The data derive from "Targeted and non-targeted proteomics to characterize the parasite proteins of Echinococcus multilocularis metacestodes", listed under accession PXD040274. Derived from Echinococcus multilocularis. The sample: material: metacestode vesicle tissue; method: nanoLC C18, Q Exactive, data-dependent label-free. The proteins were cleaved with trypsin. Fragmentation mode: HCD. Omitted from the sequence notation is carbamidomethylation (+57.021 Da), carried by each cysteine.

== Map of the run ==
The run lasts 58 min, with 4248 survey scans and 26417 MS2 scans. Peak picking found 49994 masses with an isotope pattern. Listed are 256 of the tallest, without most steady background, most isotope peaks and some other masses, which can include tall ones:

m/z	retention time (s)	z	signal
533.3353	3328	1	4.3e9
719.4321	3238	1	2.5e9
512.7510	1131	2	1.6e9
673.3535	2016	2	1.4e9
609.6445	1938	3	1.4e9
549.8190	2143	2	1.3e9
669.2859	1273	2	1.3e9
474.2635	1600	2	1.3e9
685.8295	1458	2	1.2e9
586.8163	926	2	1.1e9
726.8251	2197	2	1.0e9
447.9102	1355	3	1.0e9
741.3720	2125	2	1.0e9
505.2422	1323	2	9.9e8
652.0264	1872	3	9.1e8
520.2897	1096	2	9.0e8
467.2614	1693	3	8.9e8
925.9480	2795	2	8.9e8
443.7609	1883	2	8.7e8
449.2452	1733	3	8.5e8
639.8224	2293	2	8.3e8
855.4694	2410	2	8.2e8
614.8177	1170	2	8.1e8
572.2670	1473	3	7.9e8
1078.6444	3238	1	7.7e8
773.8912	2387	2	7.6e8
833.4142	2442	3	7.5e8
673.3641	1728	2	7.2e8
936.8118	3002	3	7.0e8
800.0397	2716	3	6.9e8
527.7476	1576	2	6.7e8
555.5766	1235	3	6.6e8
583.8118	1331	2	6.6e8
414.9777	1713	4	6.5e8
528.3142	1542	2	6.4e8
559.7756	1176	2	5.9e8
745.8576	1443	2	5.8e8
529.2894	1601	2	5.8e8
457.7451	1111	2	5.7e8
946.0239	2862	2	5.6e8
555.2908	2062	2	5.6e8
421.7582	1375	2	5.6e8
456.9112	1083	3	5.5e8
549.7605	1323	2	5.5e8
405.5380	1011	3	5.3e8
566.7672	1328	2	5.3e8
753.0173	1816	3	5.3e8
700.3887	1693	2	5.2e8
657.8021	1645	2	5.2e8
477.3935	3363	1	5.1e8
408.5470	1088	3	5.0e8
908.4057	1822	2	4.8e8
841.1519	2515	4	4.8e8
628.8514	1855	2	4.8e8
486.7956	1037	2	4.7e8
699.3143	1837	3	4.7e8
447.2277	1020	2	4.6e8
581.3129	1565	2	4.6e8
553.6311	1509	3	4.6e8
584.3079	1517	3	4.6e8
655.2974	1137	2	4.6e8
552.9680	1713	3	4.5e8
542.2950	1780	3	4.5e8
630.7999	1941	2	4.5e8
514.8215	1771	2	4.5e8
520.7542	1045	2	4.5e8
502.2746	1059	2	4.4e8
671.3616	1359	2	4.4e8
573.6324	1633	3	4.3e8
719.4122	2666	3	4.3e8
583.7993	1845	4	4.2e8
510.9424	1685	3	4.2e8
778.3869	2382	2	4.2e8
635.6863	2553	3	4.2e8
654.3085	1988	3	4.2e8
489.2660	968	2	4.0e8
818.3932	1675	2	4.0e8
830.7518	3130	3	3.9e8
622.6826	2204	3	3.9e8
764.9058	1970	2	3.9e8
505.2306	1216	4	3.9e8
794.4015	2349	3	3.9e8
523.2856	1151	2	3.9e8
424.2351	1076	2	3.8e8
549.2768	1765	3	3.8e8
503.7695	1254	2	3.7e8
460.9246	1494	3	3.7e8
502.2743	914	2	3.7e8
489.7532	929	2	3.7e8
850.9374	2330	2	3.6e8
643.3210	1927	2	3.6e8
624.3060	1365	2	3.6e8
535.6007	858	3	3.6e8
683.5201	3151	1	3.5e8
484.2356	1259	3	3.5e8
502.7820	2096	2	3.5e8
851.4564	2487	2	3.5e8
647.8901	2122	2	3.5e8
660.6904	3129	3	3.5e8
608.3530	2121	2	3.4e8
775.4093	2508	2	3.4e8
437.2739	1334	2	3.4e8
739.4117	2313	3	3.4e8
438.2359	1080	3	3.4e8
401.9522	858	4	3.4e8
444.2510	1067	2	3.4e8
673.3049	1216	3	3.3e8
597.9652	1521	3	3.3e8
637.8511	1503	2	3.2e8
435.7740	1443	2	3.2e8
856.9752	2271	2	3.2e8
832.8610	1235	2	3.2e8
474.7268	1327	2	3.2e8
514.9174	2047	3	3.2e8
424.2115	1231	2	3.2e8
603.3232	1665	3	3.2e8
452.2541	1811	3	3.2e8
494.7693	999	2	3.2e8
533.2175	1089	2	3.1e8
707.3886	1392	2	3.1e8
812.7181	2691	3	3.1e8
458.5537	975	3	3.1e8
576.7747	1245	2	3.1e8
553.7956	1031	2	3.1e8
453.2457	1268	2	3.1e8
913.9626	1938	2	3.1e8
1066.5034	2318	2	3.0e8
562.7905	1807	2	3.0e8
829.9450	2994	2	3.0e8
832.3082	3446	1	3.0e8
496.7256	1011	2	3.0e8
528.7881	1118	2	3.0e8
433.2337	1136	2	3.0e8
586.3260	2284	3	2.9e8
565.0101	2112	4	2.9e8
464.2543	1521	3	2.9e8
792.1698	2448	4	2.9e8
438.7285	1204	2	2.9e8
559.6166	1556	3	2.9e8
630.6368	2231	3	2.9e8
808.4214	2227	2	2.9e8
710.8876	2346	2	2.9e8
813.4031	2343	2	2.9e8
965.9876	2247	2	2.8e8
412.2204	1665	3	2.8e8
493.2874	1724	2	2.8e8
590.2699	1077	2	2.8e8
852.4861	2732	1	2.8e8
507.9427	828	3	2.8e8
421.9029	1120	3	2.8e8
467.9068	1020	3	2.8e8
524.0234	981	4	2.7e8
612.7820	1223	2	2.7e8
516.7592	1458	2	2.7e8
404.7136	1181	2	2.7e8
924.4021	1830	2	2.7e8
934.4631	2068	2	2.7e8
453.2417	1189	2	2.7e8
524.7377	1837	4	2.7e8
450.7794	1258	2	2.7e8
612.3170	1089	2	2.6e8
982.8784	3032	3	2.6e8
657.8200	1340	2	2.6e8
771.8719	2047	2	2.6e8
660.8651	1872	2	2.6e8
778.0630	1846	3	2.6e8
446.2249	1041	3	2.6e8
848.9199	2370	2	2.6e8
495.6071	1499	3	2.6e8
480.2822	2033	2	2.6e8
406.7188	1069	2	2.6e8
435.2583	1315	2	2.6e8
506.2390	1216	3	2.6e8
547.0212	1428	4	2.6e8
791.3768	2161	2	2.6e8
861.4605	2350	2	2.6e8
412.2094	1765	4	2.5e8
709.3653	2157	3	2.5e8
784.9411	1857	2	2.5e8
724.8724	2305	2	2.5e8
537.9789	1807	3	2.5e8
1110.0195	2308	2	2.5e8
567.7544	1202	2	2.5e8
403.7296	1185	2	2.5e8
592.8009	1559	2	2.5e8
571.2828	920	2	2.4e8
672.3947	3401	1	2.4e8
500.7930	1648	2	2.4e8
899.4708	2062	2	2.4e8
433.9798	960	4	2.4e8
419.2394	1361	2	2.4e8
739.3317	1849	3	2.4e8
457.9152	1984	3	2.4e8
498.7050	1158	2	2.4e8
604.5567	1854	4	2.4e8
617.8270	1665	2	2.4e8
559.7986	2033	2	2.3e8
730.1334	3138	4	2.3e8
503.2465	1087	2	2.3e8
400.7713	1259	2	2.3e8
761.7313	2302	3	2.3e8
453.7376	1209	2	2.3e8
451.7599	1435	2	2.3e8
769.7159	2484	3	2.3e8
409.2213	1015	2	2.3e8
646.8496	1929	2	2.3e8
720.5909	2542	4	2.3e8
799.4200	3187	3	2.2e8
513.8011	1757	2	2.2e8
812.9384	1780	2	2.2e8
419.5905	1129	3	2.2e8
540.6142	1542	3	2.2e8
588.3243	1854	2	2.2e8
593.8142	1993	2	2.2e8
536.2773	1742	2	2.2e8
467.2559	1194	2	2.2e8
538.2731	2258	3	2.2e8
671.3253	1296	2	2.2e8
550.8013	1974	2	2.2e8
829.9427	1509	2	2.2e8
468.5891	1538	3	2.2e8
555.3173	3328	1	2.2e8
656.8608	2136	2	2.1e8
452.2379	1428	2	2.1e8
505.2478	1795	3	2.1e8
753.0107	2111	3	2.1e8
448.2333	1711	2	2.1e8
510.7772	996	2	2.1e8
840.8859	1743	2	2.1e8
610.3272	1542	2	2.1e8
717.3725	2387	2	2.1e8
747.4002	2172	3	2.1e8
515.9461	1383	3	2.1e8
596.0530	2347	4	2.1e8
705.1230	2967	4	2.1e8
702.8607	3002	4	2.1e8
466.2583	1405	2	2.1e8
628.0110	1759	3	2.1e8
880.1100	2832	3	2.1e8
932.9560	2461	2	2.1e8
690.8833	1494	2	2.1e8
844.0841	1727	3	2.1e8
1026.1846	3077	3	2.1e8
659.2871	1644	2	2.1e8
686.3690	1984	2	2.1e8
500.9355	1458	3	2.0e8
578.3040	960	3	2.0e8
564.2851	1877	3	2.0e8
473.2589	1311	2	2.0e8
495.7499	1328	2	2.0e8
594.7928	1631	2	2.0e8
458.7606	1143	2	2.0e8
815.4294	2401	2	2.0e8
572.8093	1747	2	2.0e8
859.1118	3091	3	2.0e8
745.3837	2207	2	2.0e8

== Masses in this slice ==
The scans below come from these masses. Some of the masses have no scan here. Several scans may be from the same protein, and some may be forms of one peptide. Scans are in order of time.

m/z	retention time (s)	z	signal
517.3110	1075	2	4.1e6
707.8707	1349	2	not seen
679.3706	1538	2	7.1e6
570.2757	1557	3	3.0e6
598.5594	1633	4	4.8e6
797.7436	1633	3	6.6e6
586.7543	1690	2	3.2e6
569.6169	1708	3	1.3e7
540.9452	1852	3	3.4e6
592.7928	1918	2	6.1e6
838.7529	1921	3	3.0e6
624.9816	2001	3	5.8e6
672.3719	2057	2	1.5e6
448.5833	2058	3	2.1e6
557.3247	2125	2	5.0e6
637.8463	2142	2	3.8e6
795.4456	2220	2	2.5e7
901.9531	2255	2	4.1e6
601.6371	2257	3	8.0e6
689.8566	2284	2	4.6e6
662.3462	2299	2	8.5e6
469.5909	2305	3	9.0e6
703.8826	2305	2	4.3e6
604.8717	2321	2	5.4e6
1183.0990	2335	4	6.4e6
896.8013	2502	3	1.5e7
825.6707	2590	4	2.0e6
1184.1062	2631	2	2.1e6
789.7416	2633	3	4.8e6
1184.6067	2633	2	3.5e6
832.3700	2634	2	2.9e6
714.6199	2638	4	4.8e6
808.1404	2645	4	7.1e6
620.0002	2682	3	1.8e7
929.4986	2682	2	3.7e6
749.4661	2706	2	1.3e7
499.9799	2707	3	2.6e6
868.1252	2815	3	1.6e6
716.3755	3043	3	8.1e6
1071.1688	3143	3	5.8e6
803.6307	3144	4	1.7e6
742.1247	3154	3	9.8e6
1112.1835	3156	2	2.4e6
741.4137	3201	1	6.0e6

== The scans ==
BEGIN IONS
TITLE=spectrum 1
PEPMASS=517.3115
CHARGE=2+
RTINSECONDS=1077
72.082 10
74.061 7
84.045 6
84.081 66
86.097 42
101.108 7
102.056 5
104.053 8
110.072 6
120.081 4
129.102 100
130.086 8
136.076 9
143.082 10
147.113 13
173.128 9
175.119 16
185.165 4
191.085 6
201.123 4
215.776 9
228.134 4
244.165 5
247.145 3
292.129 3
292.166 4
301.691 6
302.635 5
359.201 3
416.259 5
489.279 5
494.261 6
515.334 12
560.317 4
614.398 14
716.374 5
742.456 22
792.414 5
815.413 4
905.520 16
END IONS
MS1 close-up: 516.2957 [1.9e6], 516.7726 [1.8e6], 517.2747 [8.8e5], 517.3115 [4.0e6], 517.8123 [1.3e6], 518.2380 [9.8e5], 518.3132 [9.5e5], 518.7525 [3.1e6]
Likeliest peptide: KYQVVVAAR - firm, 99%
Annotation: 72.082: imm(V); 84.045: imm(Q-NH3); 84.081: imm(K-NH3); 101.108: a1; 136.076: imm(Y); 175.119: y1; 292.166: b2; 416.259: y4; 515.334: y5; 614.398: y6; 742.456: y7; 905.520: y8

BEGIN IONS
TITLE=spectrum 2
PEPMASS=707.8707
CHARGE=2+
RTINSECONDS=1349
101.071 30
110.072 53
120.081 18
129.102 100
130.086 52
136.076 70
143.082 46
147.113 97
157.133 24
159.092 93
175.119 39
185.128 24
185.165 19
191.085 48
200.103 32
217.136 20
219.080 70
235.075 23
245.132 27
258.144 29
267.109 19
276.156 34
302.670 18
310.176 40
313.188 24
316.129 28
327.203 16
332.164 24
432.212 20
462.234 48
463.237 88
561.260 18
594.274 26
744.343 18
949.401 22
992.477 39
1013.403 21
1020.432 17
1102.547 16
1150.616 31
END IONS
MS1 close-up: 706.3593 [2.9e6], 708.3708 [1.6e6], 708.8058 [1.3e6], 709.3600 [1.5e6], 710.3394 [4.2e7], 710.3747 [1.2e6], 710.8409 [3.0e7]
Likeliest peptide: LAQGHQDLELYK - good, 90%
Annotation: 101.071: imm(Q); 110.072: imm(H); 129.102: y1-H2O; 130.086: y1-NH3; 136.076: imm(Y); 147.113: y1; 157.133: a2; 185.128: b2; 310.176: y2; 313.188: b3; 992.477: b9; 1102.547: y9

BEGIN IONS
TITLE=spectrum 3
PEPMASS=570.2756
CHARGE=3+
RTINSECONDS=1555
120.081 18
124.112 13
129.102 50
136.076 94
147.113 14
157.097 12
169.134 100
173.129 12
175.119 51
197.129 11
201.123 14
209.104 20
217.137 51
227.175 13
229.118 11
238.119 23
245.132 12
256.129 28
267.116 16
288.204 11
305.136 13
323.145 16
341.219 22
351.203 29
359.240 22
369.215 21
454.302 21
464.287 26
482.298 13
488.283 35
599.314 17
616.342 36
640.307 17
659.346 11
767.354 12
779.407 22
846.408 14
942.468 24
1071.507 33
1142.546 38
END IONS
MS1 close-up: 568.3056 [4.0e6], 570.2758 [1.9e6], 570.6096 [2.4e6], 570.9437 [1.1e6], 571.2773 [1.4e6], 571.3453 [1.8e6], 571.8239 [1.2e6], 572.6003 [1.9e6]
Likeliest peptide: LMGQHAEYYQEALR - firm, 99%
Annotation: 136.076: imm(Y); 175.119: y1; 209.104: internal HA; 217.137: a2; 245.132: b2; 288.204: y2; 323.145: internal GQH; 359.240: y3; 488.283: y4; 599.314: y5-NH3; 616.342: y5; 640.307: y10++; 767.354: b7; 779.407: y6; 942.468: y7; 1071.507: y8; 1142.546: y9

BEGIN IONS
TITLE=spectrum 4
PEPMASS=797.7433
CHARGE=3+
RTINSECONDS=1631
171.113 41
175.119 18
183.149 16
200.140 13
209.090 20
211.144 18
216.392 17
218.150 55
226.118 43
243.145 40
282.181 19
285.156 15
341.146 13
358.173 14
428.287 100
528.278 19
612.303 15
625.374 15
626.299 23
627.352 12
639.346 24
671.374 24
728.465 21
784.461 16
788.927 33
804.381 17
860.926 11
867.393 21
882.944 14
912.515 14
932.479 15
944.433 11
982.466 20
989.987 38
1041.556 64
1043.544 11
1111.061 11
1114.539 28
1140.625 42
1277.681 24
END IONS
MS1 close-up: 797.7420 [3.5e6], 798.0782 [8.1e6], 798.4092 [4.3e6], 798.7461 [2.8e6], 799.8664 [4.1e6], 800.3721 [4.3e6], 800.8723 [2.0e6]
Likeliest peptide: AVNKDVDETAAHVEQINEPLAK - firm, 99%
Annotation: 171.113: b2; 183.149: internal PL-CO; 200.140: y2-H2O; 211.144: internal PL; 218.150: y2; 243.145: internal NK; 282.181: internal PLA; 285.156: b3; 341.146: internal NEP; 358.173: internal NKD; 428.287: y4; 528.278: b5; 626.299: b12++; 627.352: b6; 639.346: y11++; 671.374: y6; 784.461: y7; 804.381: b15++; 860.926: b16++; 882.944: y16++; 912.515: y8; 932.479: y17++; 982.466: b18++; 989.987: y18++; 1041.556: y9; 1111.061: y20++; 1114.539: b11; 1140.625: y10; 1277.681: y11

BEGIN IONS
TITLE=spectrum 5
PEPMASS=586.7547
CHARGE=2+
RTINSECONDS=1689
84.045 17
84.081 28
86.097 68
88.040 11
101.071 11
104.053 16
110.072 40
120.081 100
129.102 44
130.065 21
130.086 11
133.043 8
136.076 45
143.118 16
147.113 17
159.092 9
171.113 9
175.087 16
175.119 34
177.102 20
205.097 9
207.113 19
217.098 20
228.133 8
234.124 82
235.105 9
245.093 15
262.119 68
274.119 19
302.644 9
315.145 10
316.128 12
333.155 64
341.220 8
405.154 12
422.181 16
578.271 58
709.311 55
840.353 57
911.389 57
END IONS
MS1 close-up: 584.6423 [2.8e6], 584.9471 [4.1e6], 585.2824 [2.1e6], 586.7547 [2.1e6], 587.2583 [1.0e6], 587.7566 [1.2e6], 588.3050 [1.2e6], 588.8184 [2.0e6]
Likeliest peptide: NFAMMGVSCR - firm, 99%
Annotation: 104.053: imm(M); 120.081: imm(F); 133.043: imm(C(cam)); 175.119: y1; 234.124: a2; 245.093: b2-NH3; 262.119: b2; 315.145: b3-H2O; 316.128: b3-NH3; 333.155: b3; 405.154: y3-NH3; 422.181: y3; 578.271: y5; 709.311: y6; 840.353: y7; 911.389: y8

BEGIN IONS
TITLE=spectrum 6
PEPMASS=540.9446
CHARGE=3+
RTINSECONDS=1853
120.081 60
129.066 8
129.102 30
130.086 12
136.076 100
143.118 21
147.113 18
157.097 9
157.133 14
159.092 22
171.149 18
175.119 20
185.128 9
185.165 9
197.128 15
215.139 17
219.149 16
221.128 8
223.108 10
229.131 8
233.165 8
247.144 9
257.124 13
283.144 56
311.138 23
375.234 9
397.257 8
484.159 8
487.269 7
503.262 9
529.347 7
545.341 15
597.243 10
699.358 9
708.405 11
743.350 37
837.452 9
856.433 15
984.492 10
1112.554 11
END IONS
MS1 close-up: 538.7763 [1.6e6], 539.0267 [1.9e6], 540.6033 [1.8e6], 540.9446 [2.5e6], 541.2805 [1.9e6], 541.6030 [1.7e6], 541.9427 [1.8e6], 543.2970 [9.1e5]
Likeliest peptide: YFVVGAGAIGCEHLK - firm, 99%
Annotation: 120.081: imm(F); 129.066: internal GA; 129.102: y1-H2O; 130.086: y1-NH3; 136.076: imm(Y); 147.113: y1; 157.097: internal VG; 157.133: internal AI-CO; 185.128: internal AI; 219.149: internal FV-CO; 247.144: internal FV; 257.124: internal GAGA; 283.144: a2; 311.138: b2; 397.257: y3; 484.159: internal GCEH; 743.350: y6; 856.433: y7; 984.492: y9; 1112.554: y11

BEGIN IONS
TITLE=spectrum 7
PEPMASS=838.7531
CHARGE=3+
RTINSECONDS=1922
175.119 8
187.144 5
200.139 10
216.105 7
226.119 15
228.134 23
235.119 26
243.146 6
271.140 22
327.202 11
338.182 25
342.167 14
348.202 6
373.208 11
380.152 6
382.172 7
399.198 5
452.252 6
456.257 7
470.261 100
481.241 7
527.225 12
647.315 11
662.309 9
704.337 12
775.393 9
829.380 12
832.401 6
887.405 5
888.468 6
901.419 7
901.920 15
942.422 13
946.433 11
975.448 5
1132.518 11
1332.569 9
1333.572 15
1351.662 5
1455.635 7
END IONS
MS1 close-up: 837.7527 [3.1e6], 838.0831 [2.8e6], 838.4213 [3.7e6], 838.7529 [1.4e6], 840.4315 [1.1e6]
Likeliest peptide: GNVQVVIPHLTESYSSSQDPPEK as its M+3 isotope - good, 90%
Annotation: 243.146: a3; 271.140: b3; 327.202: internal VQV; 348.202: internal IPH; 373.208: y3; 382.172: b4-NH3; 399.198: b4; 452.252: y4-H2O; 470.261: y4; 481.241: b5-NH3; 887.405: y8; 901.419: y16++; 901.920: y16++ isotope

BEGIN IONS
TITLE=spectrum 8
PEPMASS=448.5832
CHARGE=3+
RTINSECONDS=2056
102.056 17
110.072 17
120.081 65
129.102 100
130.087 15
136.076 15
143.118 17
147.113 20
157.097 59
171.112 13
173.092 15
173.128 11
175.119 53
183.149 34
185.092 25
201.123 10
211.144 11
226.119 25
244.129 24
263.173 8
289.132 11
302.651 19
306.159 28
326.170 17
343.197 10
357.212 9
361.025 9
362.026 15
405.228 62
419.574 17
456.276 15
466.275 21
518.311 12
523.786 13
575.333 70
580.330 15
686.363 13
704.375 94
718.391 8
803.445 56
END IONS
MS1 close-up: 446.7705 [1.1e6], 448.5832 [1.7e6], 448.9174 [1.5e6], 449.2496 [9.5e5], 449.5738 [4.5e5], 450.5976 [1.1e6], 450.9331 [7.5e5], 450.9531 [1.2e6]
Likeliest peptide: SPLDKVEGIVMR - firm, 99%
Annotation: 102.056: imm(E); 143.118: internal GI-CO; 157.097: a2; 171.112: internal GI; 175.119: y1; 183.149: internal PL-CO; 185.092: b2; 211.144: internal PL; 244.129: internal DK; 289.132: y2-NH3; 306.159: y2; 326.170: internal PLD; 343.197: internal DKV; 357.212: internal LDK; 405.228: y3; 419.574: y11+++; 466.275: y8++; 518.311: y4; 523.786: y9++; 575.333: y5; 580.330: y10++; 686.363: y6-H2O; 704.375: y6; 803.445: y7

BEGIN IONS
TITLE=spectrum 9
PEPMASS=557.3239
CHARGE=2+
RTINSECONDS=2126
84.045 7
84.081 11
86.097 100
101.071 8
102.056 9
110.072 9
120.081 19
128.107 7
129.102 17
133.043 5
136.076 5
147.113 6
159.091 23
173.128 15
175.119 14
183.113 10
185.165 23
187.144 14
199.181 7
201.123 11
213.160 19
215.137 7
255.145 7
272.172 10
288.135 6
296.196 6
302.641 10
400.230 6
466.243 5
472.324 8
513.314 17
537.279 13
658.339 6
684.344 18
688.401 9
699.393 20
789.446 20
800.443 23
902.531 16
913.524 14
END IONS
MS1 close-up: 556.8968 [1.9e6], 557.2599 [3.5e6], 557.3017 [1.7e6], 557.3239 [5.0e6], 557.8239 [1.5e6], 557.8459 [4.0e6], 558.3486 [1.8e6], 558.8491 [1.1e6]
Likeliest peptide: VTLTWLQPR - firm, 99%
Annotation: 84.045: imm(Q-NH3); 86.097: imm(L/I); 101.071: imm(Q); 159.091: imm(W); 173.128: a2; 175.119: y1; 183.113: b2-H2O; 187.144: internal TL-CO; 201.123: b2; 215.137: internal TL; 255.145: y2-NH3; 272.172: y2; 288.135: internal TW; 296.196: b3-H2O; 400.230: y3; 513.314: y4; 699.393: y5; 800.443: y6; 913.524: y7
Likely interfering peptide: VLITTDLLAR, charge 2, m/z 557.85; its peaks: 213.160: b2; 472.324: y4; 688.401: y6; 789.446: y7; 902.531: y8

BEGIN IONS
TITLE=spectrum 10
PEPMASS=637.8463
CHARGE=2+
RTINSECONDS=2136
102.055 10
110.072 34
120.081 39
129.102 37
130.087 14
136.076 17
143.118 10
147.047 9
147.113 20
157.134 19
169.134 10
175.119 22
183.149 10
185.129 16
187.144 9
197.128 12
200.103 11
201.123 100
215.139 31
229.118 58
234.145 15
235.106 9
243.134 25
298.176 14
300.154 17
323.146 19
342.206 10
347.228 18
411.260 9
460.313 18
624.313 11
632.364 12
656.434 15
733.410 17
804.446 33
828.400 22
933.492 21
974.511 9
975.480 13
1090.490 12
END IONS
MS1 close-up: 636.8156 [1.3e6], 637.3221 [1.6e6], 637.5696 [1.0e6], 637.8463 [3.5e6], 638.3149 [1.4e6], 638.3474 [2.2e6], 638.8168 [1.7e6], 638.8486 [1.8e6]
Likeliest peptide: DIIEATGDILSK - firm, 99%
Annotation: 102.055: imm(E); 129.102: y1-H2O; 130.087: y1-NH3; 147.113: y1; 201.123: a2; 215.139: internal IE-CO; 229.118: b2; 234.145: y2; 243.134: internal IE; 342.206: b3; 347.228: y3; 460.313: y4; 632.364: y6; 733.410: y7; 804.446: y8; 933.492: y9

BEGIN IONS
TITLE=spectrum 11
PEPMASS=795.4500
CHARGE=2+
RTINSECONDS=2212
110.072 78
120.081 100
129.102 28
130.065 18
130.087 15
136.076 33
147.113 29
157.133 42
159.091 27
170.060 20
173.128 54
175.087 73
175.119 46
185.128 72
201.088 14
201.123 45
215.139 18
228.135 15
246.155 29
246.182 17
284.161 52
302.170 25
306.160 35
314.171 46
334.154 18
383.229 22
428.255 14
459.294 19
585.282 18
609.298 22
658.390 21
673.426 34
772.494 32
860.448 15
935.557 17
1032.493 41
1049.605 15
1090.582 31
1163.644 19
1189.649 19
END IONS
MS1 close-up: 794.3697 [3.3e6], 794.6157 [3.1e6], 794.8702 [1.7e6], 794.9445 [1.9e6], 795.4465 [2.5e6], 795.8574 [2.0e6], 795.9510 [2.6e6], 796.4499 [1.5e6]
Likeliest peptide: LAELNNYVTLNVVK - firm, 99%
Annotation: 129.102: y1-H2O; 130.087: y1-NH3; 136.076: imm(Y); 147.113: y1; 157.133: a2; 185.128: b2; 246.182: y2; 314.171: b3; 459.294: y4; 673.426: y6; 772.494: y7; 935.557: y8; 1049.605: y9; 1163.644: y10

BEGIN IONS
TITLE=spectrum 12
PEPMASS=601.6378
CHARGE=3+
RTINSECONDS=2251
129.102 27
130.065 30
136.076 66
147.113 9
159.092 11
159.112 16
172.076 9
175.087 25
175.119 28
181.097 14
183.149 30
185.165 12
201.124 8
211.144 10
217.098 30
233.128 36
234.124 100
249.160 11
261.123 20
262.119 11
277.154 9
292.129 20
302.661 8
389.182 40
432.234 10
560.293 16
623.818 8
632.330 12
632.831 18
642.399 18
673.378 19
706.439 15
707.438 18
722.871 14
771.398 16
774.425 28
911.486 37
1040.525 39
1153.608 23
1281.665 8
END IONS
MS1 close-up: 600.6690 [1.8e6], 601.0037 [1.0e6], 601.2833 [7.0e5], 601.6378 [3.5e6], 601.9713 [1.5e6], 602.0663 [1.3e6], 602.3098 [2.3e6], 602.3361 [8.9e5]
Likeliest peptide: NFPYQIEHTLQWAR - firm, 99%
Annotation: 136.076: imm(Y); 159.092: imm(W); 175.119: y1; 233.128: internal PY-CO; 234.124: a2; 261.123: internal PY; 262.119: b2; 292.129: internal YQ; 389.182: internal PYQ; 432.234: y3; 560.293: y4; 632.330: y10-H2O++; 632.831: y10-NH3++; 673.378: y5; 722.871: y11++; 771.398: y12++; 774.425: y6; 911.486: y7; 1040.525: y8; 1153.608: y9; 1281.665: y10

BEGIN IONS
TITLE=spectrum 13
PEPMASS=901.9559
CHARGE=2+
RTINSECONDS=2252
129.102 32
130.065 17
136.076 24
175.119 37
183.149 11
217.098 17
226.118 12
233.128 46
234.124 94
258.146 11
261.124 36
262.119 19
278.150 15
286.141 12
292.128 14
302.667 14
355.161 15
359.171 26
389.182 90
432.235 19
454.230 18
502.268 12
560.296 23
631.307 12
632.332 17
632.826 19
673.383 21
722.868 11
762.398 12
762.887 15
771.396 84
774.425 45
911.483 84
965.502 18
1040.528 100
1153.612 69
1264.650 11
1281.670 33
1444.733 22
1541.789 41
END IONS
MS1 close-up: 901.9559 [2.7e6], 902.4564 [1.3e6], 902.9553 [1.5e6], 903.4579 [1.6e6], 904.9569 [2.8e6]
The same neutral mass as scan 12, at another charge and at about the same time. The peaks in common include scan 12's y5, y6, y7, y8, y9, y10, y11++ and y12++.
Likeliest peptide: NFPYQIEHTLQWAR - firm, 99%
Annotation: 136.076: imm(Y); 175.119: y1; 233.128: internal PY-CO; 234.124: a2; 261.124: internal PY; 262.119: b2; 292.128: internal YQ; 359.171: b3; 389.182: internal PYQ; 432.235: y3; 502.268: internal PYQI; 560.296: y4; 631.307: internal PYQIE; 632.332: y10-H2O++; 632.826: y10-NH3++; 673.383: y5; 722.868: y11++; 762.398: y12-H2O++; 762.887: y12-NH3++; 771.396: y12++; 774.425: y6; 911.483: y7; 1040.528: y8; 1153.612: y9; 1264.650: y10-NH3; 1281.670: y10; 1444.733: y11; 1541.789: y12

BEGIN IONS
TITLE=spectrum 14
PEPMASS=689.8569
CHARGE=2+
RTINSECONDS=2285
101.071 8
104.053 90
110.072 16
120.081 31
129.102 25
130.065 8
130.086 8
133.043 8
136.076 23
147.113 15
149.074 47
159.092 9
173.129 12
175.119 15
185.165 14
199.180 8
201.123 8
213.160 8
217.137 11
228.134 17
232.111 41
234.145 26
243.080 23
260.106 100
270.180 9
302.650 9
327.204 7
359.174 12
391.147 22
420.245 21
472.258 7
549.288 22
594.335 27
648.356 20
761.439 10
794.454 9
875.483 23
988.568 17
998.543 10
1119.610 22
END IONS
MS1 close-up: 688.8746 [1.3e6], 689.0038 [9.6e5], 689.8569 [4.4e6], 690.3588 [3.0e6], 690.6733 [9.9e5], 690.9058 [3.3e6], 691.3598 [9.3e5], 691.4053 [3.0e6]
Likeliest peptide: MQMLNLVESVSK - firm, 99%
Annotation: 101.071: imm(Q); 104.053: imm(M); 129.102: y1-H2O; 130.086: y1-NH3; 147.113: y1; 185.165: internal LV-CO; 213.160: internal LV; 228.134: internal LN; 232.111: a2; 234.145: y2; 243.080: b2-NH3; 260.106: b2; 327.204: internal NLV; 359.174: internal MLN; 391.147: b3; 420.245: y4; 472.258: internal MLNL; 549.288: y5; 648.356: y6; 761.439: y7; 875.483: y8; 988.568: y9; 1119.610: y10

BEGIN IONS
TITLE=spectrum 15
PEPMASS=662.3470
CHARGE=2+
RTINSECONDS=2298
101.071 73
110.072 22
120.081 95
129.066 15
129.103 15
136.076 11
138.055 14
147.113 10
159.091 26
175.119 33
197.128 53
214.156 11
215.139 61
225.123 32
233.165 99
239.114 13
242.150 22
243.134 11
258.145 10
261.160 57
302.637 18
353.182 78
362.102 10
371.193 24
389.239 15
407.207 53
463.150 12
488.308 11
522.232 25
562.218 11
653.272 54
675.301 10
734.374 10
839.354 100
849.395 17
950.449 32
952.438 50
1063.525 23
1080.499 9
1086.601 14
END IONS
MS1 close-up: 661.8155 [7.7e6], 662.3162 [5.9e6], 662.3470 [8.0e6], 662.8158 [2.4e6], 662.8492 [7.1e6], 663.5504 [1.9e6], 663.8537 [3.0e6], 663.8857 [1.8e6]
Likeliest peptide: LFITDMDVIEK - firm, 99%
Annotation: 120.081: imm(F); 129.103: y1-H2O; 147.113: y1; 233.165: a2; 258.145: y2-H2O; 261.160: b2; 362.102: internal DMD; 389.239: y3; 463.150: internal TDMD; 488.308: y4; 734.374: y6; 849.395: y7; 950.449: y8; 1063.525: y9
Likely interfering peptide: ELQLWMDTMR, charge 2, m/z 661.82; its peaks: 175.119: y1; 243.134: b2; 371.193: b3; 407.207: y3; 522.232: y4; 653.272: y5; 839.354: y6; 952.438: y7; 1080.499: y8

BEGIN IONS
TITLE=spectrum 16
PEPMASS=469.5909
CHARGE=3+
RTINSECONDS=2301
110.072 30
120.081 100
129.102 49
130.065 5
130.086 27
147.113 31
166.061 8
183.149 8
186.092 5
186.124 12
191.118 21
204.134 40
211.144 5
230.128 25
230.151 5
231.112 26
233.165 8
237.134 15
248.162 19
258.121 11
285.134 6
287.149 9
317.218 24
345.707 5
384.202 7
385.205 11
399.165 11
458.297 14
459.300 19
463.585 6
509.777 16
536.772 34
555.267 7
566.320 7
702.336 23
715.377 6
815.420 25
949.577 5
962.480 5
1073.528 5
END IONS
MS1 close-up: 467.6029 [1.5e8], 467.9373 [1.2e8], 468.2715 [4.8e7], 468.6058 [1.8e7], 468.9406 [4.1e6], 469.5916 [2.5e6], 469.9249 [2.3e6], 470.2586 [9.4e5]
Likeliest peptide: QFLFRPWDIGK - firm, 99%
Annotation: 120.081: imm(F); 129.102: y1-H2O; 130.086: y1-NH3; 147.113: y1; 186.124: y2-H2O; 204.134: y2; 258.121: b2-H2O; 317.218: y3; 399.165: internal PWD; 463.585: precursor-H2O+++; 509.777: y8++; 536.772: b8-H2O++; 555.267: internal RPWD; 566.320: y9++; 715.377: y6; 1073.528: b8-NH3

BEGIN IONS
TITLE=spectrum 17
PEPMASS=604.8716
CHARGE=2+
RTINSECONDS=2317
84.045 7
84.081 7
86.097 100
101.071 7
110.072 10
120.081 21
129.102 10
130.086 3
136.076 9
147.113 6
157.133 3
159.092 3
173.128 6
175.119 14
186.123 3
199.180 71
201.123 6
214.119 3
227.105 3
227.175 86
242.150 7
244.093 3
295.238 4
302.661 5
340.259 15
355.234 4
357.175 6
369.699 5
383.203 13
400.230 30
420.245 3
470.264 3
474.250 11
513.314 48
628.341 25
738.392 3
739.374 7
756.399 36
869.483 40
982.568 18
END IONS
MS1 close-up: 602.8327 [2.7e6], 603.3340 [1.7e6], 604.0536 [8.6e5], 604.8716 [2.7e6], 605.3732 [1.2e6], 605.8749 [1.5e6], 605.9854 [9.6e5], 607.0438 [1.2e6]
Likeliest peptide: LLILQDLPGAR - firm, 99%
Annotation: 84.045: imm(Q-NH3); 86.097: imm(L/I); 101.071: imm(Q); 175.119: y1; 199.180: a2; 227.175: b2; 242.150: internal LQ; 244.093: internal QD; 340.259: b3; 355.234: internal ILQ; 357.175: internal LQD; 369.699: y7-H2O++; 383.203: y4-NH3; 400.230: y4; 470.264: internal ILQD; 513.314: y5; 628.341: y6; 738.392: y7-H2O; 739.374: y7-NH3; 756.399: y7; 869.483: y8; 982.568: y9

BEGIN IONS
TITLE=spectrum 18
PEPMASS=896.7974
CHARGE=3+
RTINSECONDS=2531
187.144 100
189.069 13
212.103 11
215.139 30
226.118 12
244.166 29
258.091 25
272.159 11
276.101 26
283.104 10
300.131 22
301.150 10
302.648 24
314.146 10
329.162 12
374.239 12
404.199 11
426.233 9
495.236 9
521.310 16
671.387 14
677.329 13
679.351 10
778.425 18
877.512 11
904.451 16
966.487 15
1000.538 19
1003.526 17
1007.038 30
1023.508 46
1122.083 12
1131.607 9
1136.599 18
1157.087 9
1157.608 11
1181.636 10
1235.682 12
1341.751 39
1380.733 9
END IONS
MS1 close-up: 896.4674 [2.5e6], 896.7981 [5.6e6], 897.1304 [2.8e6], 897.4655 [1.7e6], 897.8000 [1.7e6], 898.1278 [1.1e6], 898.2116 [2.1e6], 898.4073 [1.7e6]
Likeliest peptide: MGSVANQAMDVLEPLKVNLTTACPK as its M+1 isotope - fair, 75% / MGSVAN(+0.98)QAMDVLEPLKVNLTTACPK - speculative, 10%
Deamidation and a 13C precursor both add about 1 Da.
Annotation (best match): 189.069: b2; 244.166: y2; 258.091: b3-H2O; 276.101: b3; 314.146: internal ANQ; 404.199: y3; 671.387: y12++; 677.329: y6; 904.451: y8; 1000.538: y18++; 1003.526: y9; 1131.607: y10; 1157.087: y21++; 1341.751: y12

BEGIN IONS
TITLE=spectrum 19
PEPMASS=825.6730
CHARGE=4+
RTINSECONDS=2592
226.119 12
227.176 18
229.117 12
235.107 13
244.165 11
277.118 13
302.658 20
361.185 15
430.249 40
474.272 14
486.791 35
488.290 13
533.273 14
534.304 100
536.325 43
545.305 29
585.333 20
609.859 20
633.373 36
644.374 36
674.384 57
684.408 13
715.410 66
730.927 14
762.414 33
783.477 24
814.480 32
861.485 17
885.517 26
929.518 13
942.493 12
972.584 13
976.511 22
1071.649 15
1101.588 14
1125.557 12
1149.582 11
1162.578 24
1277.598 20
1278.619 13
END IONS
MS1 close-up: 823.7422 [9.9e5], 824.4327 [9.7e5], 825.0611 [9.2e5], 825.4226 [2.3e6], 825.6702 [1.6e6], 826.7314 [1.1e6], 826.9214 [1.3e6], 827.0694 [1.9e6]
Likeliest peptide: RIPAHVNALVFELCATDLDGEDVEVPYVR as its M+2 isotope - good, 90%
Annotation: 229.117: internal DL; 277.118: internal FE; 430.249: b8++; 486.791: b9++; 534.304: y4; 536.325: b10++; 609.859: b11++; 633.373: y5; 674.384: b12++; 730.927: b13++; 762.414: y6; 861.485: y7; 972.584: b9; 976.511: y8; 1071.649: b10; 1162.578: y10; 1277.598: y11

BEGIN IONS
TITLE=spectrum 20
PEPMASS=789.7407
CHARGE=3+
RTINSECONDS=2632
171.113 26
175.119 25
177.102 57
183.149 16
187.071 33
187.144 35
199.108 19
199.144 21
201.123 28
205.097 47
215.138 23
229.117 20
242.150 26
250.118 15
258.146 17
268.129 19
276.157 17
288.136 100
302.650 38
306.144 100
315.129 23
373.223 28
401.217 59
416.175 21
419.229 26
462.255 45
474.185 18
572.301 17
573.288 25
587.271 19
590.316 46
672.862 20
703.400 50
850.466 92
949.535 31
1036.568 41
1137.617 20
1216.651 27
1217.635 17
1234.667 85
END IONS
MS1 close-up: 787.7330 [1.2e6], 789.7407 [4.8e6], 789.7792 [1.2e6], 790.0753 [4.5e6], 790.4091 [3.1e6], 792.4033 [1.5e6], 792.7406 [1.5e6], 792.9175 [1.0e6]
Likeliest peptide: GFTIIDATGEQPTSVFIQSVEK - firm, 99%
Annotation: 171.113: internal PT-CO; 177.102: a2; 187.071: internal DA; 187.144: internal TI-CO; 199.108: internal PT; 201.123: internal ID-CO; 205.097: b2; 215.138: internal TI; 229.117: internal ID; 242.150: internal IQ; 258.146: y2-H2O; 276.157: y2; 288.136: b3-H2O; 306.144: b3; 315.129: internal GEQ; 401.217: b4-H2O; 416.175: internal TGEQ; 419.229: b4; 462.255: y4; 572.301: y5-H2O; 573.288: y5-NH3; 590.316: y5; 672.862: y12-H2O++; 703.400: y6; 850.466: y7; 949.535: y8; 1036.568: y9; 1137.617: y10; 1216.651: y11-H2O; 1217.635: y11-NH3; 1234.667: y11

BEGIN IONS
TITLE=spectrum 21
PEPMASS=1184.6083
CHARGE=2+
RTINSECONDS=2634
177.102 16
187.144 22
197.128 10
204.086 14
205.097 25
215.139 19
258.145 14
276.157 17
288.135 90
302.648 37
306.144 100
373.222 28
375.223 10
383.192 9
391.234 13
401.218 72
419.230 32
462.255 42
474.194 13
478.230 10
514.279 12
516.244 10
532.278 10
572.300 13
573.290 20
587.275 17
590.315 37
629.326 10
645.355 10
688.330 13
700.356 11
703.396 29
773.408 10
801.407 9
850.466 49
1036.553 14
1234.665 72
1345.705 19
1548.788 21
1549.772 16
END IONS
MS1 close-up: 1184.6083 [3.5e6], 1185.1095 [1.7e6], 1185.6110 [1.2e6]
Likeliest peptide: GFTIIDATGEQPTSVFIQSVEK as its M+1 isotope - firm, 99%
Annotation: 177.102: a2; 187.144: internal TI-CO; 197.128: internal TI-H2O; 205.097: b2; 215.139: internal TI; 258.145: y2-H2O; 276.157: y2; 288.135: b3-H2O; 306.144: b3; 375.223: y3; 391.234: a4; 401.218: b4-H2O; 419.230: b4; 462.255: y4; 532.278: internal PTSVF; 572.300: y5-H2O; 573.290: y5-NH3; 590.315: y5; 629.326: b6-H2O; 645.355: internal PTSVFI; 703.396: y6; 801.407: b8-H2O; 850.466: y7; 1234.665: y11; 1345.705: y12-NH3; 1548.788: y14

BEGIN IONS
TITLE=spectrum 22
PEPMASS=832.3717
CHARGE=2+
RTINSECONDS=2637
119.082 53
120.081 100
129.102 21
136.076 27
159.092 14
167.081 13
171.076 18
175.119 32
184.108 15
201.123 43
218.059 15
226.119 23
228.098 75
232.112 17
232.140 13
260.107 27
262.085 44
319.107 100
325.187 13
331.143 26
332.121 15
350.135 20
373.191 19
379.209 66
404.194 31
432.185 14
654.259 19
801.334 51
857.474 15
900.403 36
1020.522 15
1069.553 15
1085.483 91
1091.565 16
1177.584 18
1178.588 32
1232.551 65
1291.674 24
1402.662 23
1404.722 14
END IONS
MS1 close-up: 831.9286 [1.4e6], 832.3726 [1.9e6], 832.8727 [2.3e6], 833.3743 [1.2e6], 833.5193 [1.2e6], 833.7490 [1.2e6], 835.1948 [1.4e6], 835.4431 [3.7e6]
Likeliest peptide: TCGLFGQVFCDFGR - firm, 99%
Annotation: 120.081: imm(F); 175.119: y1; 218.059: internal CG; 232.140: y2; 262.085: b2; 319.107: b3; 331.143: internal CGL; 379.209: y3; 801.334: y6; 900.403: y7; 1085.483: y9; 1232.551: y10; 1402.662: y12

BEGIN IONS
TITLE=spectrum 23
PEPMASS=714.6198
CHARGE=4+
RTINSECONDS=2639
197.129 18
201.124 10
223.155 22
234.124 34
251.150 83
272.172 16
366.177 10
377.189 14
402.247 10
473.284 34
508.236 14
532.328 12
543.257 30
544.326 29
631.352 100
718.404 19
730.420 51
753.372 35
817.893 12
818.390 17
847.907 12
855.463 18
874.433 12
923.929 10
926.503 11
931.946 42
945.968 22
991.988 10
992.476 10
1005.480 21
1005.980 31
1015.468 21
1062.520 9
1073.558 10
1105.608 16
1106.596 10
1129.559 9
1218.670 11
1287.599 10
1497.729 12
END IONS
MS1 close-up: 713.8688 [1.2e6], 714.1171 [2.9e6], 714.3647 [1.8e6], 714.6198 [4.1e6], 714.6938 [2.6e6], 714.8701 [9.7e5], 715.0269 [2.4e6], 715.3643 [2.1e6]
Likeliest peptide: CPRPLEFDASNPIHLDFIVSAANLR as its M+3 isotope - firm, 99%
Annotation: 223.155: internal IH-CO; 251.150: internal IH; 366.177: internal HLD; 377.189: b6++; 402.247: y3; 473.284: y4; 508.236: b8++; 544.326: y5; 631.352: y6; 730.420: y7; 753.372: b6; 817.893: b14++; 818.390: b14++ isotope; 874.433: b15++; 931.946: b16++; 1005.480: b17++; 1005.980: b17++ isotope; 1015.468: b8; 1105.608: y10; 1497.729: b13

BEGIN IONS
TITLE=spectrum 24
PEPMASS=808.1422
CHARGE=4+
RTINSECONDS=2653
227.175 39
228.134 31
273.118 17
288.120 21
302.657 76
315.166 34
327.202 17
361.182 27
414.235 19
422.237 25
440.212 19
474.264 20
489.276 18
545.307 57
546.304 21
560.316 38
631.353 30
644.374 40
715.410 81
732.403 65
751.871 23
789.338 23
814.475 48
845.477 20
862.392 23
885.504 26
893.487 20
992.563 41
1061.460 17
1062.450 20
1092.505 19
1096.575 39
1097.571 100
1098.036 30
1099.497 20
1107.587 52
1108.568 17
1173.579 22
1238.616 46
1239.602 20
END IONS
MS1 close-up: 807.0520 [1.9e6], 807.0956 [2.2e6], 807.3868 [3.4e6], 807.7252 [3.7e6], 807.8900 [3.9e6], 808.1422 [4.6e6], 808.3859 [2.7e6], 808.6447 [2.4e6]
Likeliest peptide: ISINVVEFEKDDDSNFHMDFITAASNLR as its M+2 isotope - fair, 80% / ISINVVEFEKDDDSN(+0.98)FHMDFITAASNLR as its M+1 isotope - speculative, 5%
Deamidation and a 13C precursor both add about 1 Da.
Annotation (best match): 273.118: internal ASN; 315.166: internal SIN; 327.202: internal INV; 414.235: y8-H2O++; 489.276: y4; 560.316: y5; 631.353: y6; 732.403: y7; 845.477: y8; 992.563: y9; 1107.587: y10; 1238.616: y11

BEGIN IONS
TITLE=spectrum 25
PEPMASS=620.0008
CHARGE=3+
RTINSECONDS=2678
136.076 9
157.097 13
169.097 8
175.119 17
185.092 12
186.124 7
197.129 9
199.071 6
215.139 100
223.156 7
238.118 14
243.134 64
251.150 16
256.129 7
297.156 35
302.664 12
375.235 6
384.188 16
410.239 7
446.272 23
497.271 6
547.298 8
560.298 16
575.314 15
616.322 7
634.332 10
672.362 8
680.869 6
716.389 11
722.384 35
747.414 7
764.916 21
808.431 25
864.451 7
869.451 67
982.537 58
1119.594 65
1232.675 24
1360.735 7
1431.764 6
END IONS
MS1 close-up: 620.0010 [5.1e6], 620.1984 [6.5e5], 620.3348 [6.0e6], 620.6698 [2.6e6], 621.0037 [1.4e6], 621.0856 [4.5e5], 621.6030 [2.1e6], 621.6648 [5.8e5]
Likeliest peptide: LESPAQLHLFFEALSR - firm, 99%
Annotation: 157.097: internal SP-CO; 169.097: internal PA; 175.119: y1; 185.092: internal SP; 215.139: a2; 223.156: internal LH-CO; 238.118: internal SPA-H2O; 243.134: b2; 251.150: internal LH; 256.129: internal SPA; 297.156: internal PAQ; 375.235: y3; 384.188: internal SPAQ; 410.239: internal PAQL; 446.272: y4; 547.298: internal PAQLH; 560.298: y9++; 575.314: y5; 672.362: y11-NH3++; 680.869: y11++; 716.389: y12++; 722.384: y6; 764.916: y13++; 808.431: y14++; 869.451: y7; 982.537: y8; 1119.594: y9; 1232.675: y10; 1360.735: y11; 1431.764: y12

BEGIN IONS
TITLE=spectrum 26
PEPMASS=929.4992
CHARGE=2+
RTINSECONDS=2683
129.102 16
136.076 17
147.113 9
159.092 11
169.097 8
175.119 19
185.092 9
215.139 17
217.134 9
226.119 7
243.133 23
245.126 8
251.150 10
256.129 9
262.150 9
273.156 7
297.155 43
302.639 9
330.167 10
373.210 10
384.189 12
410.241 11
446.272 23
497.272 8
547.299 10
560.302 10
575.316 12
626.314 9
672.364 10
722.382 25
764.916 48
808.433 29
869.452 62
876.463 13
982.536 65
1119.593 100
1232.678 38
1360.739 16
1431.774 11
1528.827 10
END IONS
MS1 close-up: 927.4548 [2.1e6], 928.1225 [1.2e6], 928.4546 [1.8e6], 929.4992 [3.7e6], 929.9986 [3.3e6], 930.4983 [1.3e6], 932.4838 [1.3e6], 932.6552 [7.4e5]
Same neutral mass as scan 25, in a different charge state and at about the same time. Recurring here: scan 25's y8, y9, y9++, y10, y11, y12, y13++ and y14++.
Likeliest peptide: LESPAQLHLFFEALSR - firm, 99%
Annotation: 169.097: internal PA; 175.119: y1; 185.092: internal SP; 215.139: a2; 243.133: b2; 245.126: y2-NH3; 251.150: internal LH; 256.129: internal SPA; 262.150: y2; 297.155: internal PAQ; 330.167: b3; 384.189: internal SPAQ; 410.241: internal PAQL; 446.272: y4; 547.299: internal PAQLH; 560.302: y9++; 575.316: y5; 626.314: b6; 672.364: y11-NH3++; 722.382: y6; 764.916: y13++; 808.433: y14++; 869.452: y7; 876.463: b8; 982.536: y8; 1119.593: y9; 1232.678: y10; 1360.739: y11; 1431.774: y12; 1528.827: y13

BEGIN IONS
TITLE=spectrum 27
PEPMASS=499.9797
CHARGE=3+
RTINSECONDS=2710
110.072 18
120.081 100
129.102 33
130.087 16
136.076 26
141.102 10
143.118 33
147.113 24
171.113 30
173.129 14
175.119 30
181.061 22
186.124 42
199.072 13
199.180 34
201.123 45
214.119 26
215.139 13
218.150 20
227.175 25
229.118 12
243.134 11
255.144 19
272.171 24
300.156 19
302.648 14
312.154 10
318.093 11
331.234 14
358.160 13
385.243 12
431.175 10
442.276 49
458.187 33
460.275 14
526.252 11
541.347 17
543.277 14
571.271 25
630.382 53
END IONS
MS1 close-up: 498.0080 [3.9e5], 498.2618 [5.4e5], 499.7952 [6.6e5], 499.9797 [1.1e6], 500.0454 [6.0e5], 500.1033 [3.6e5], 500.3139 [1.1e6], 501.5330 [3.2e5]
Likeliest peptide: ILLTGLSGLGLEIAK - good, 90%
Annotation: 129.102: y1-H2O; 130.087: y1-NH3; 147.113: y1; 199.180: a2; 201.123: y2-NH3; 218.150: y2; 227.175: b2; 300.156: internal GLE; 331.234: y3; 385.243: internal LLTG; 460.275: y4; 630.382: y6

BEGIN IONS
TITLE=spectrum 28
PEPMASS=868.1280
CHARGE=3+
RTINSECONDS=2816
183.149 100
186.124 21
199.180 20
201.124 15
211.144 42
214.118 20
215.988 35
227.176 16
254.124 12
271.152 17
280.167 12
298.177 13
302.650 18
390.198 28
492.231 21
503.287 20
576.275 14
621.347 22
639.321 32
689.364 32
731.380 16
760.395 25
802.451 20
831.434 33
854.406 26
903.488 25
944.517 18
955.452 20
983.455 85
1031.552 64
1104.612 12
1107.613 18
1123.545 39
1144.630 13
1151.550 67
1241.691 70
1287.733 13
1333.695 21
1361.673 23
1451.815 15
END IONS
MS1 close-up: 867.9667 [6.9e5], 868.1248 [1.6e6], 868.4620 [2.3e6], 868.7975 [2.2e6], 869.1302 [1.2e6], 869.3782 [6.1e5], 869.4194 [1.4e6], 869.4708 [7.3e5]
Likeliest peptide: NRPVGDSQEPAPLPISLAAWLGADK - firm, 99%
Annotation: 183.149: internal PL-CO; 201.124: internal IS; 211.144: internal PL; 254.124: b2-NH3; 271.152: b2; 280.167: internal PIS-H2O; 298.177: internal PIS; 390.198: y4; 492.231: b9++; 503.287: y5; 576.275: b11++; 621.347: y12++; 639.321: b6; 689.364: y6; 760.395: y7; 831.434: y8; 854.406: b8; 944.517: y9; 983.455: b9; 1031.552: y10; 1123.545: a11; 1144.630: y11; 1151.550: b11; 1241.691: y12; 1361.673: b13; 1451.815: y14

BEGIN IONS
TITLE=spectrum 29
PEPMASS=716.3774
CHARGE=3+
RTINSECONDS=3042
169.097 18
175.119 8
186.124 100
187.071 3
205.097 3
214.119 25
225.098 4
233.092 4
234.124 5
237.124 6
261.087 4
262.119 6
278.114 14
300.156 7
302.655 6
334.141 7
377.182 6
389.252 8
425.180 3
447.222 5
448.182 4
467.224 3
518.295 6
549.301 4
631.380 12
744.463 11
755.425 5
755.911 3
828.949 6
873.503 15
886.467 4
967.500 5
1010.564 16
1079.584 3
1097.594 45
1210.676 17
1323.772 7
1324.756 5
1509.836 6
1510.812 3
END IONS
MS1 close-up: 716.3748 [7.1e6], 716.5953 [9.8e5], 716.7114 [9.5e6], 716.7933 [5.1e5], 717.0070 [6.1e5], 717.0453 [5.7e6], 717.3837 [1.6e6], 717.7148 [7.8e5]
Likeliest peptide: NVYNFGELISHEILETLR - firm, 99%
Annotation: 175.119: y1; 186.124: a2; 187.071: internal GE; 205.097: internal FG; 214.119: b2; 225.098: internal SH; 234.124: internal NF-CO; 262.119: internal NF; 278.114: internal YN; 300.156: internal GEL; 334.141: internal FGE; 377.182: b3; 389.252: y3; 425.180: internal YNF; 447.222: internal FGEL; 448.182: internal NFGE; 467.224: internal ISHE; 518.295: y4; 549.301: y9++; 631.380: y5; 744.463: y6; 755.425: y13++; 828.949: y14++; 873.503: y7; 967.500: y16++; 1010.564: y8; 1079.584: y9-H2O; 1097.594: y9; 1210.676: y10; 1323.772: y11; 1509.836: y13

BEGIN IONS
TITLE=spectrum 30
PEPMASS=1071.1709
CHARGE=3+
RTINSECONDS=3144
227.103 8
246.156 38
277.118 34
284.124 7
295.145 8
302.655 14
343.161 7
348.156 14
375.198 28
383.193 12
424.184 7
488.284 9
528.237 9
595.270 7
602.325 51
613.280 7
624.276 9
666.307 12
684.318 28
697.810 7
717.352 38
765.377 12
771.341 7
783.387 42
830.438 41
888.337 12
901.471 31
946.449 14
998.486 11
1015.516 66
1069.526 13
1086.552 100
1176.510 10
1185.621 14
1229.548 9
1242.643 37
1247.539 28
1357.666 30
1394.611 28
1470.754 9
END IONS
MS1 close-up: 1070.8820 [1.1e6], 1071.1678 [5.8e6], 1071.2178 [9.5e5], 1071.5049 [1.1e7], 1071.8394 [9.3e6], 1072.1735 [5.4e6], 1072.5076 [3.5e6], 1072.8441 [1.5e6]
Likeliest peptide: VGPETEAVYDDAFFEALDGVANALDNIEAR - firm, 99%
Annotation: 227.103: internal PE; 246.156: y2; 277.118: internal FE; 284.124: internal GPE; 295.145: internal FF; 343.161: internal LDN; 348.156: internal FEA; 375.198: y3; 383.193: b4; 424.184: internal FFE; 488.284: y4; 595.270: b6-H2O; 602.325: y5; 613.280: b6; 666.307: b7-H2O; 684.318: b7; 717.352: y6; 765.377: b8-H2O; 783.387: b8; 830.438: y7; 901.471: y8; 946.449: b9; 998.486: y9-NH3; 1015.516: y9; 1069.526: y10-NH3; 1086.552: y10; 1176.510: b11; 1185.621: y11; 1242.643: y12; 1247.539: b12; 1357.666: y13; 1394.611: b13; 1470.754: y14

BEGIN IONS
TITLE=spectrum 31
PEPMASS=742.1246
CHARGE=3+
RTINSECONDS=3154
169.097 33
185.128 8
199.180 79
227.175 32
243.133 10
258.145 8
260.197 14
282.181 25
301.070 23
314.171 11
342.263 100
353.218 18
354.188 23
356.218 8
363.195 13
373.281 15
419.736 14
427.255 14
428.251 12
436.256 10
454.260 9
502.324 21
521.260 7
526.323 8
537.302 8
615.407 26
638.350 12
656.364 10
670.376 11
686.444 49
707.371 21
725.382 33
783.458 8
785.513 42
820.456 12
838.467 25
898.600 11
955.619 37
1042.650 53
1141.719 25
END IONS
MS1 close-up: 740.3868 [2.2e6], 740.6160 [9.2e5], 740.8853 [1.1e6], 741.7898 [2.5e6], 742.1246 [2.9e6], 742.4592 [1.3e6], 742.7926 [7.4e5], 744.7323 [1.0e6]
Likeliest peptide: IIPAIATTTSIVSGLVAIELLK as its M+1 isotope - firm, 99%
Annotation: 169.097: internal PA; 185.128: internal AI; 199.180: a2; 227.175: b2; 243.133: internal IE; 258.145: internal SGL; 260.197: y2; 282.181: internal IPA; 314.171: internal AIE; 353.218: internal PAIA; 356.218: internal IEL; 373.281: y3; 427.255: internal AIEL; 502.324: y4; 615.407: y5; 686.444: y6; 785.513: y7; 898.600: y8; 955.619: y9; 1042.650: y10; 1141.719: y11

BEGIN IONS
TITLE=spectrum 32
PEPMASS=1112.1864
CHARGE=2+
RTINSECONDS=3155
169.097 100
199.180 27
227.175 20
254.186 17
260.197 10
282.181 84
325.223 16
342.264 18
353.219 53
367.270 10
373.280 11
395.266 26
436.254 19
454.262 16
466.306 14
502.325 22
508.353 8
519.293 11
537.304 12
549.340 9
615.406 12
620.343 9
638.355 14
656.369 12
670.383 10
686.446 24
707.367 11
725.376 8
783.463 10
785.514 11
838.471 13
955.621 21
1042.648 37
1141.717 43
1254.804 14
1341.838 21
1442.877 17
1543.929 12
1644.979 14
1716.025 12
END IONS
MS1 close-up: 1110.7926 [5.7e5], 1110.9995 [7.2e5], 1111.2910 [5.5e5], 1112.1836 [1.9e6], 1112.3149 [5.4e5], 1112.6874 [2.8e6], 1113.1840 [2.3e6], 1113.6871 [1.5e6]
Likeliest peptide: IIPAIATTTSIVSGLVAIELLK - firm, 99%
Annotation: 169.097: internal PA; 199.180: a2; 227.175: b2; 260.197: y2; 282.181: internal IPA; 353.219: internal PAIA; 367.270: a4; 373.280: y3; 395.266: b4; 502.325: y4; 508.353: b5; 615.406: y5; 686.446: y6; 785.514: y7; 955.621: y9; 1042.648: y10; 1141.717: y11; 1254.804: y12; 1341.838: y13; 1442.877: y14; 1543.929: y15; 1644.979: y16; 1716.025: y17

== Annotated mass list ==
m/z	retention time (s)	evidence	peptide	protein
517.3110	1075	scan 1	KYQVVVAAR	E1 ubiquitin-activating enzyme (A0A068Y8K3)
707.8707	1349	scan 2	LAQGHQDLELYK	E1 ubiquitin-activating enzyme (A0A068Y8K3)
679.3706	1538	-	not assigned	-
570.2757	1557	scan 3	LMGQHAEYYQEALR	26S proteasome non-ATPase regulatory subunit 13 (A0A068YGJ1)
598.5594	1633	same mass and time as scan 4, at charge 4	AVNKDVDETAAHVEQINEPLAK	E1 ubiquitin-activating enzyme (A0A068Y8K3)
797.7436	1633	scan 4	AVNKDVDETAAHVEQINEPLAK	E1 ubiquitin-activating enzyme (A0A068Y8K3)
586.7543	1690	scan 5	NFAMMGVSCR	E1 ubiquitin-activating enzyme (A0A068Y8K3)
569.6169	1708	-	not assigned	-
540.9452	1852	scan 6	YFVVGAGAIGCEHLK	E1 ubiquitin-activating enzyme (A0A068Y8K3)
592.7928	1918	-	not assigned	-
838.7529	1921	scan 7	GNVQVVIPHLTESYSSSQDPPEK as its M+3 isotope	E1 ubiquitin-activating enzyme (A0A068Y8K3)
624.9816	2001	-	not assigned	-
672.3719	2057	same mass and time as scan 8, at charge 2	SPLDKVEGIVMR	26S proteasome non-ATPase regulatory subunit 13 (A0A068YGJ1)
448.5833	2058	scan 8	SPLDKVEGIVMR	26S proteasome non-ATPase regulatory subunit 13 (A0A068YGJ1)
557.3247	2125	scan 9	VTLTWLQPR	26S proteasome non-ATPase regulatory subunit 13 (A0A068YGJ1)
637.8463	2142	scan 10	DIIEATGDILSK	26S proteasome non-ATPase regulatory subunit 13 (A0A068YGJ1)
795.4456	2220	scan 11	LAELNNYVTLNVVK	E1 ubiquitin-activating enzyme (A0A068Y8K3)
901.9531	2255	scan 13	NFPYQIEHTLQWAR	E1 ubiquitin-activating enzyme (A0A068Y8K3)
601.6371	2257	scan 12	NFPYQIEHTLQWAR	E1 ubiquitin-activating enzyme (A0A068Y8K3)
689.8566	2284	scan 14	MQMLNLVESVSK	E1 ubiquitin-activating enzyme (A0A068Y8K3)
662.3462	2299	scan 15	LFITDMDVIEK	E1 ubiquitin-activating enzyme (A0A068Y8K3)
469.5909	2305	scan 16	QFLFRPWDIGK	E1 ubiquitin-activating enzyme (A0A068Y8K3)
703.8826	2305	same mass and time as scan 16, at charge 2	QFLFRPWDIGK	E1 ubiquitin-activating enzyme (A0A068Y8K3)
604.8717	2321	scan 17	LLILQDLPGAR	26S proteasome non-ATPase regulatory subunit 13 (A0A068YGJ1)
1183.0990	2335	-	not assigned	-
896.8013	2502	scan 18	MGSVANQAMDVLEPLKVNLTTACPK as its M+1 isotope (uncertain)	E1 ubiquitin-activating enzyme (A0A068Y8K3)
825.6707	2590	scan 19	RIPAHVNALVFELCATDLDGEDVEVPYVR as its M+2 isotope	E1 ubiquitin-activating enzyme (A0A068Y8K3)
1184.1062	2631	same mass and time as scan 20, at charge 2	GFTIIDATGEQPTSVFIQSVEK	E1 ubiquitin-activating enzyme (A0A068Y8K3)
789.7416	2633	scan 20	GFTIIDATGEQPTSVFIQSVEK	E1 ubiquitin-activating enzyme (A0A068Y8K3)
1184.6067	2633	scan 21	GFTIIDATGEQPTSVFIQSVEK as its M+1 isotope	E1 ubiquitin-activating enzyme (A0A068Y8K3)
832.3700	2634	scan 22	TCGLFGQVFCDFGR	E1 ubiquitin-activating enzyme (A0A068Y8K3)
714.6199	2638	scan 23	CPRPLEFDASNPIHLDFIVSAANLR as its M+3 isotope	E1 ubiquitin-activating enzyme (A0A068Y8K3)
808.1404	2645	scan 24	ISINVVEFEKDDDSNFHMDFITAASNLR as its M+2 isotope (uncertain)	E1 ubiquitin-activating enzyme (A0A068Y8K3)
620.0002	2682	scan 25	LESPAQLHLFFEALSR	E1 ubiquitin-activating enzyme (A0A068Y8K3)
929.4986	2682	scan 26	LESPAQLHLFFEALSR	E1 ubiquitin-activating enzyme (A0A068Y8K3)
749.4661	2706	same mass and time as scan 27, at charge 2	ILLTGLSGLGLEIAK	E1 ubiquitin-activating enzyme (A0A068Y8K3)
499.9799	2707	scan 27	ILLTGLSGLGLEIAK	E1 ubiquitin-activating enzyme (A0A068Y8K3)
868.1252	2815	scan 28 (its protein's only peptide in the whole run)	NRPVGDSQEPAPLPISLAAWLGADK	Engulfment and cell motility protein 2 (A0A068Y1P9) (rests on one peptide)
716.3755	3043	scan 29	NVYNFGELISHEILETLR	26S proteasome non-ATPase regulatory subunit 13 (A0A068YGJ1)
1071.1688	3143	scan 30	VGPETEAVYDDAFFEALDGVANALDNIEAR	E1 ubiquitin-activating enzyme (A0A068Y8K3)
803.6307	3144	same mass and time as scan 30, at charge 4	VGPETEAVYDDAFFEALDGVANALDNIEAR	E1 ubiquitin-activating enzyme (A0A068Y8K3)
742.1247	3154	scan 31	IIPAIATTTSIVSGLVAIELLK as its M+1 isotope	E1 ubiquitin-activating enzyme (A0A068Y8K3)
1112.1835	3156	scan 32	IIPAIATTTSIVSGLVAIELLK	E1 ubiquitin-activating enzyme (A0A068Y8K3)
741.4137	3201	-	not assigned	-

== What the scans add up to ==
- Scans 1, 2, 4, 5, 6, 7, 11, 12, 13, 14, 15, 16, 18, 19, 20, 21, 22, 23, 24, 25, 26, 27, 30, 31 and 32: 21 peptides of E1 ubiquitin-activating enzyme (EmuJ_000711500, A0A068Y8K3). These scans cover residues 70-84, 130-143, 154-162, 187-222, 331-346, 372-393, 486-510, 514-524, 530-540, 577-606, 630-652, 661-674, 702-726, 773-797, 868-895, 916-949, 1033-1044 and 1046-1074 of its 1085 residues.
- Scans 3, 8, 9, 10, 17 and 29: 6 peptides of 26S proteasome non-ATPase regulatory subunit 13 (EmuJ_001148200, A0A068YGJ1). These scans cover residues 53-75, 96-109, 140-157, 234-245 and 263-271 of its 308 residues.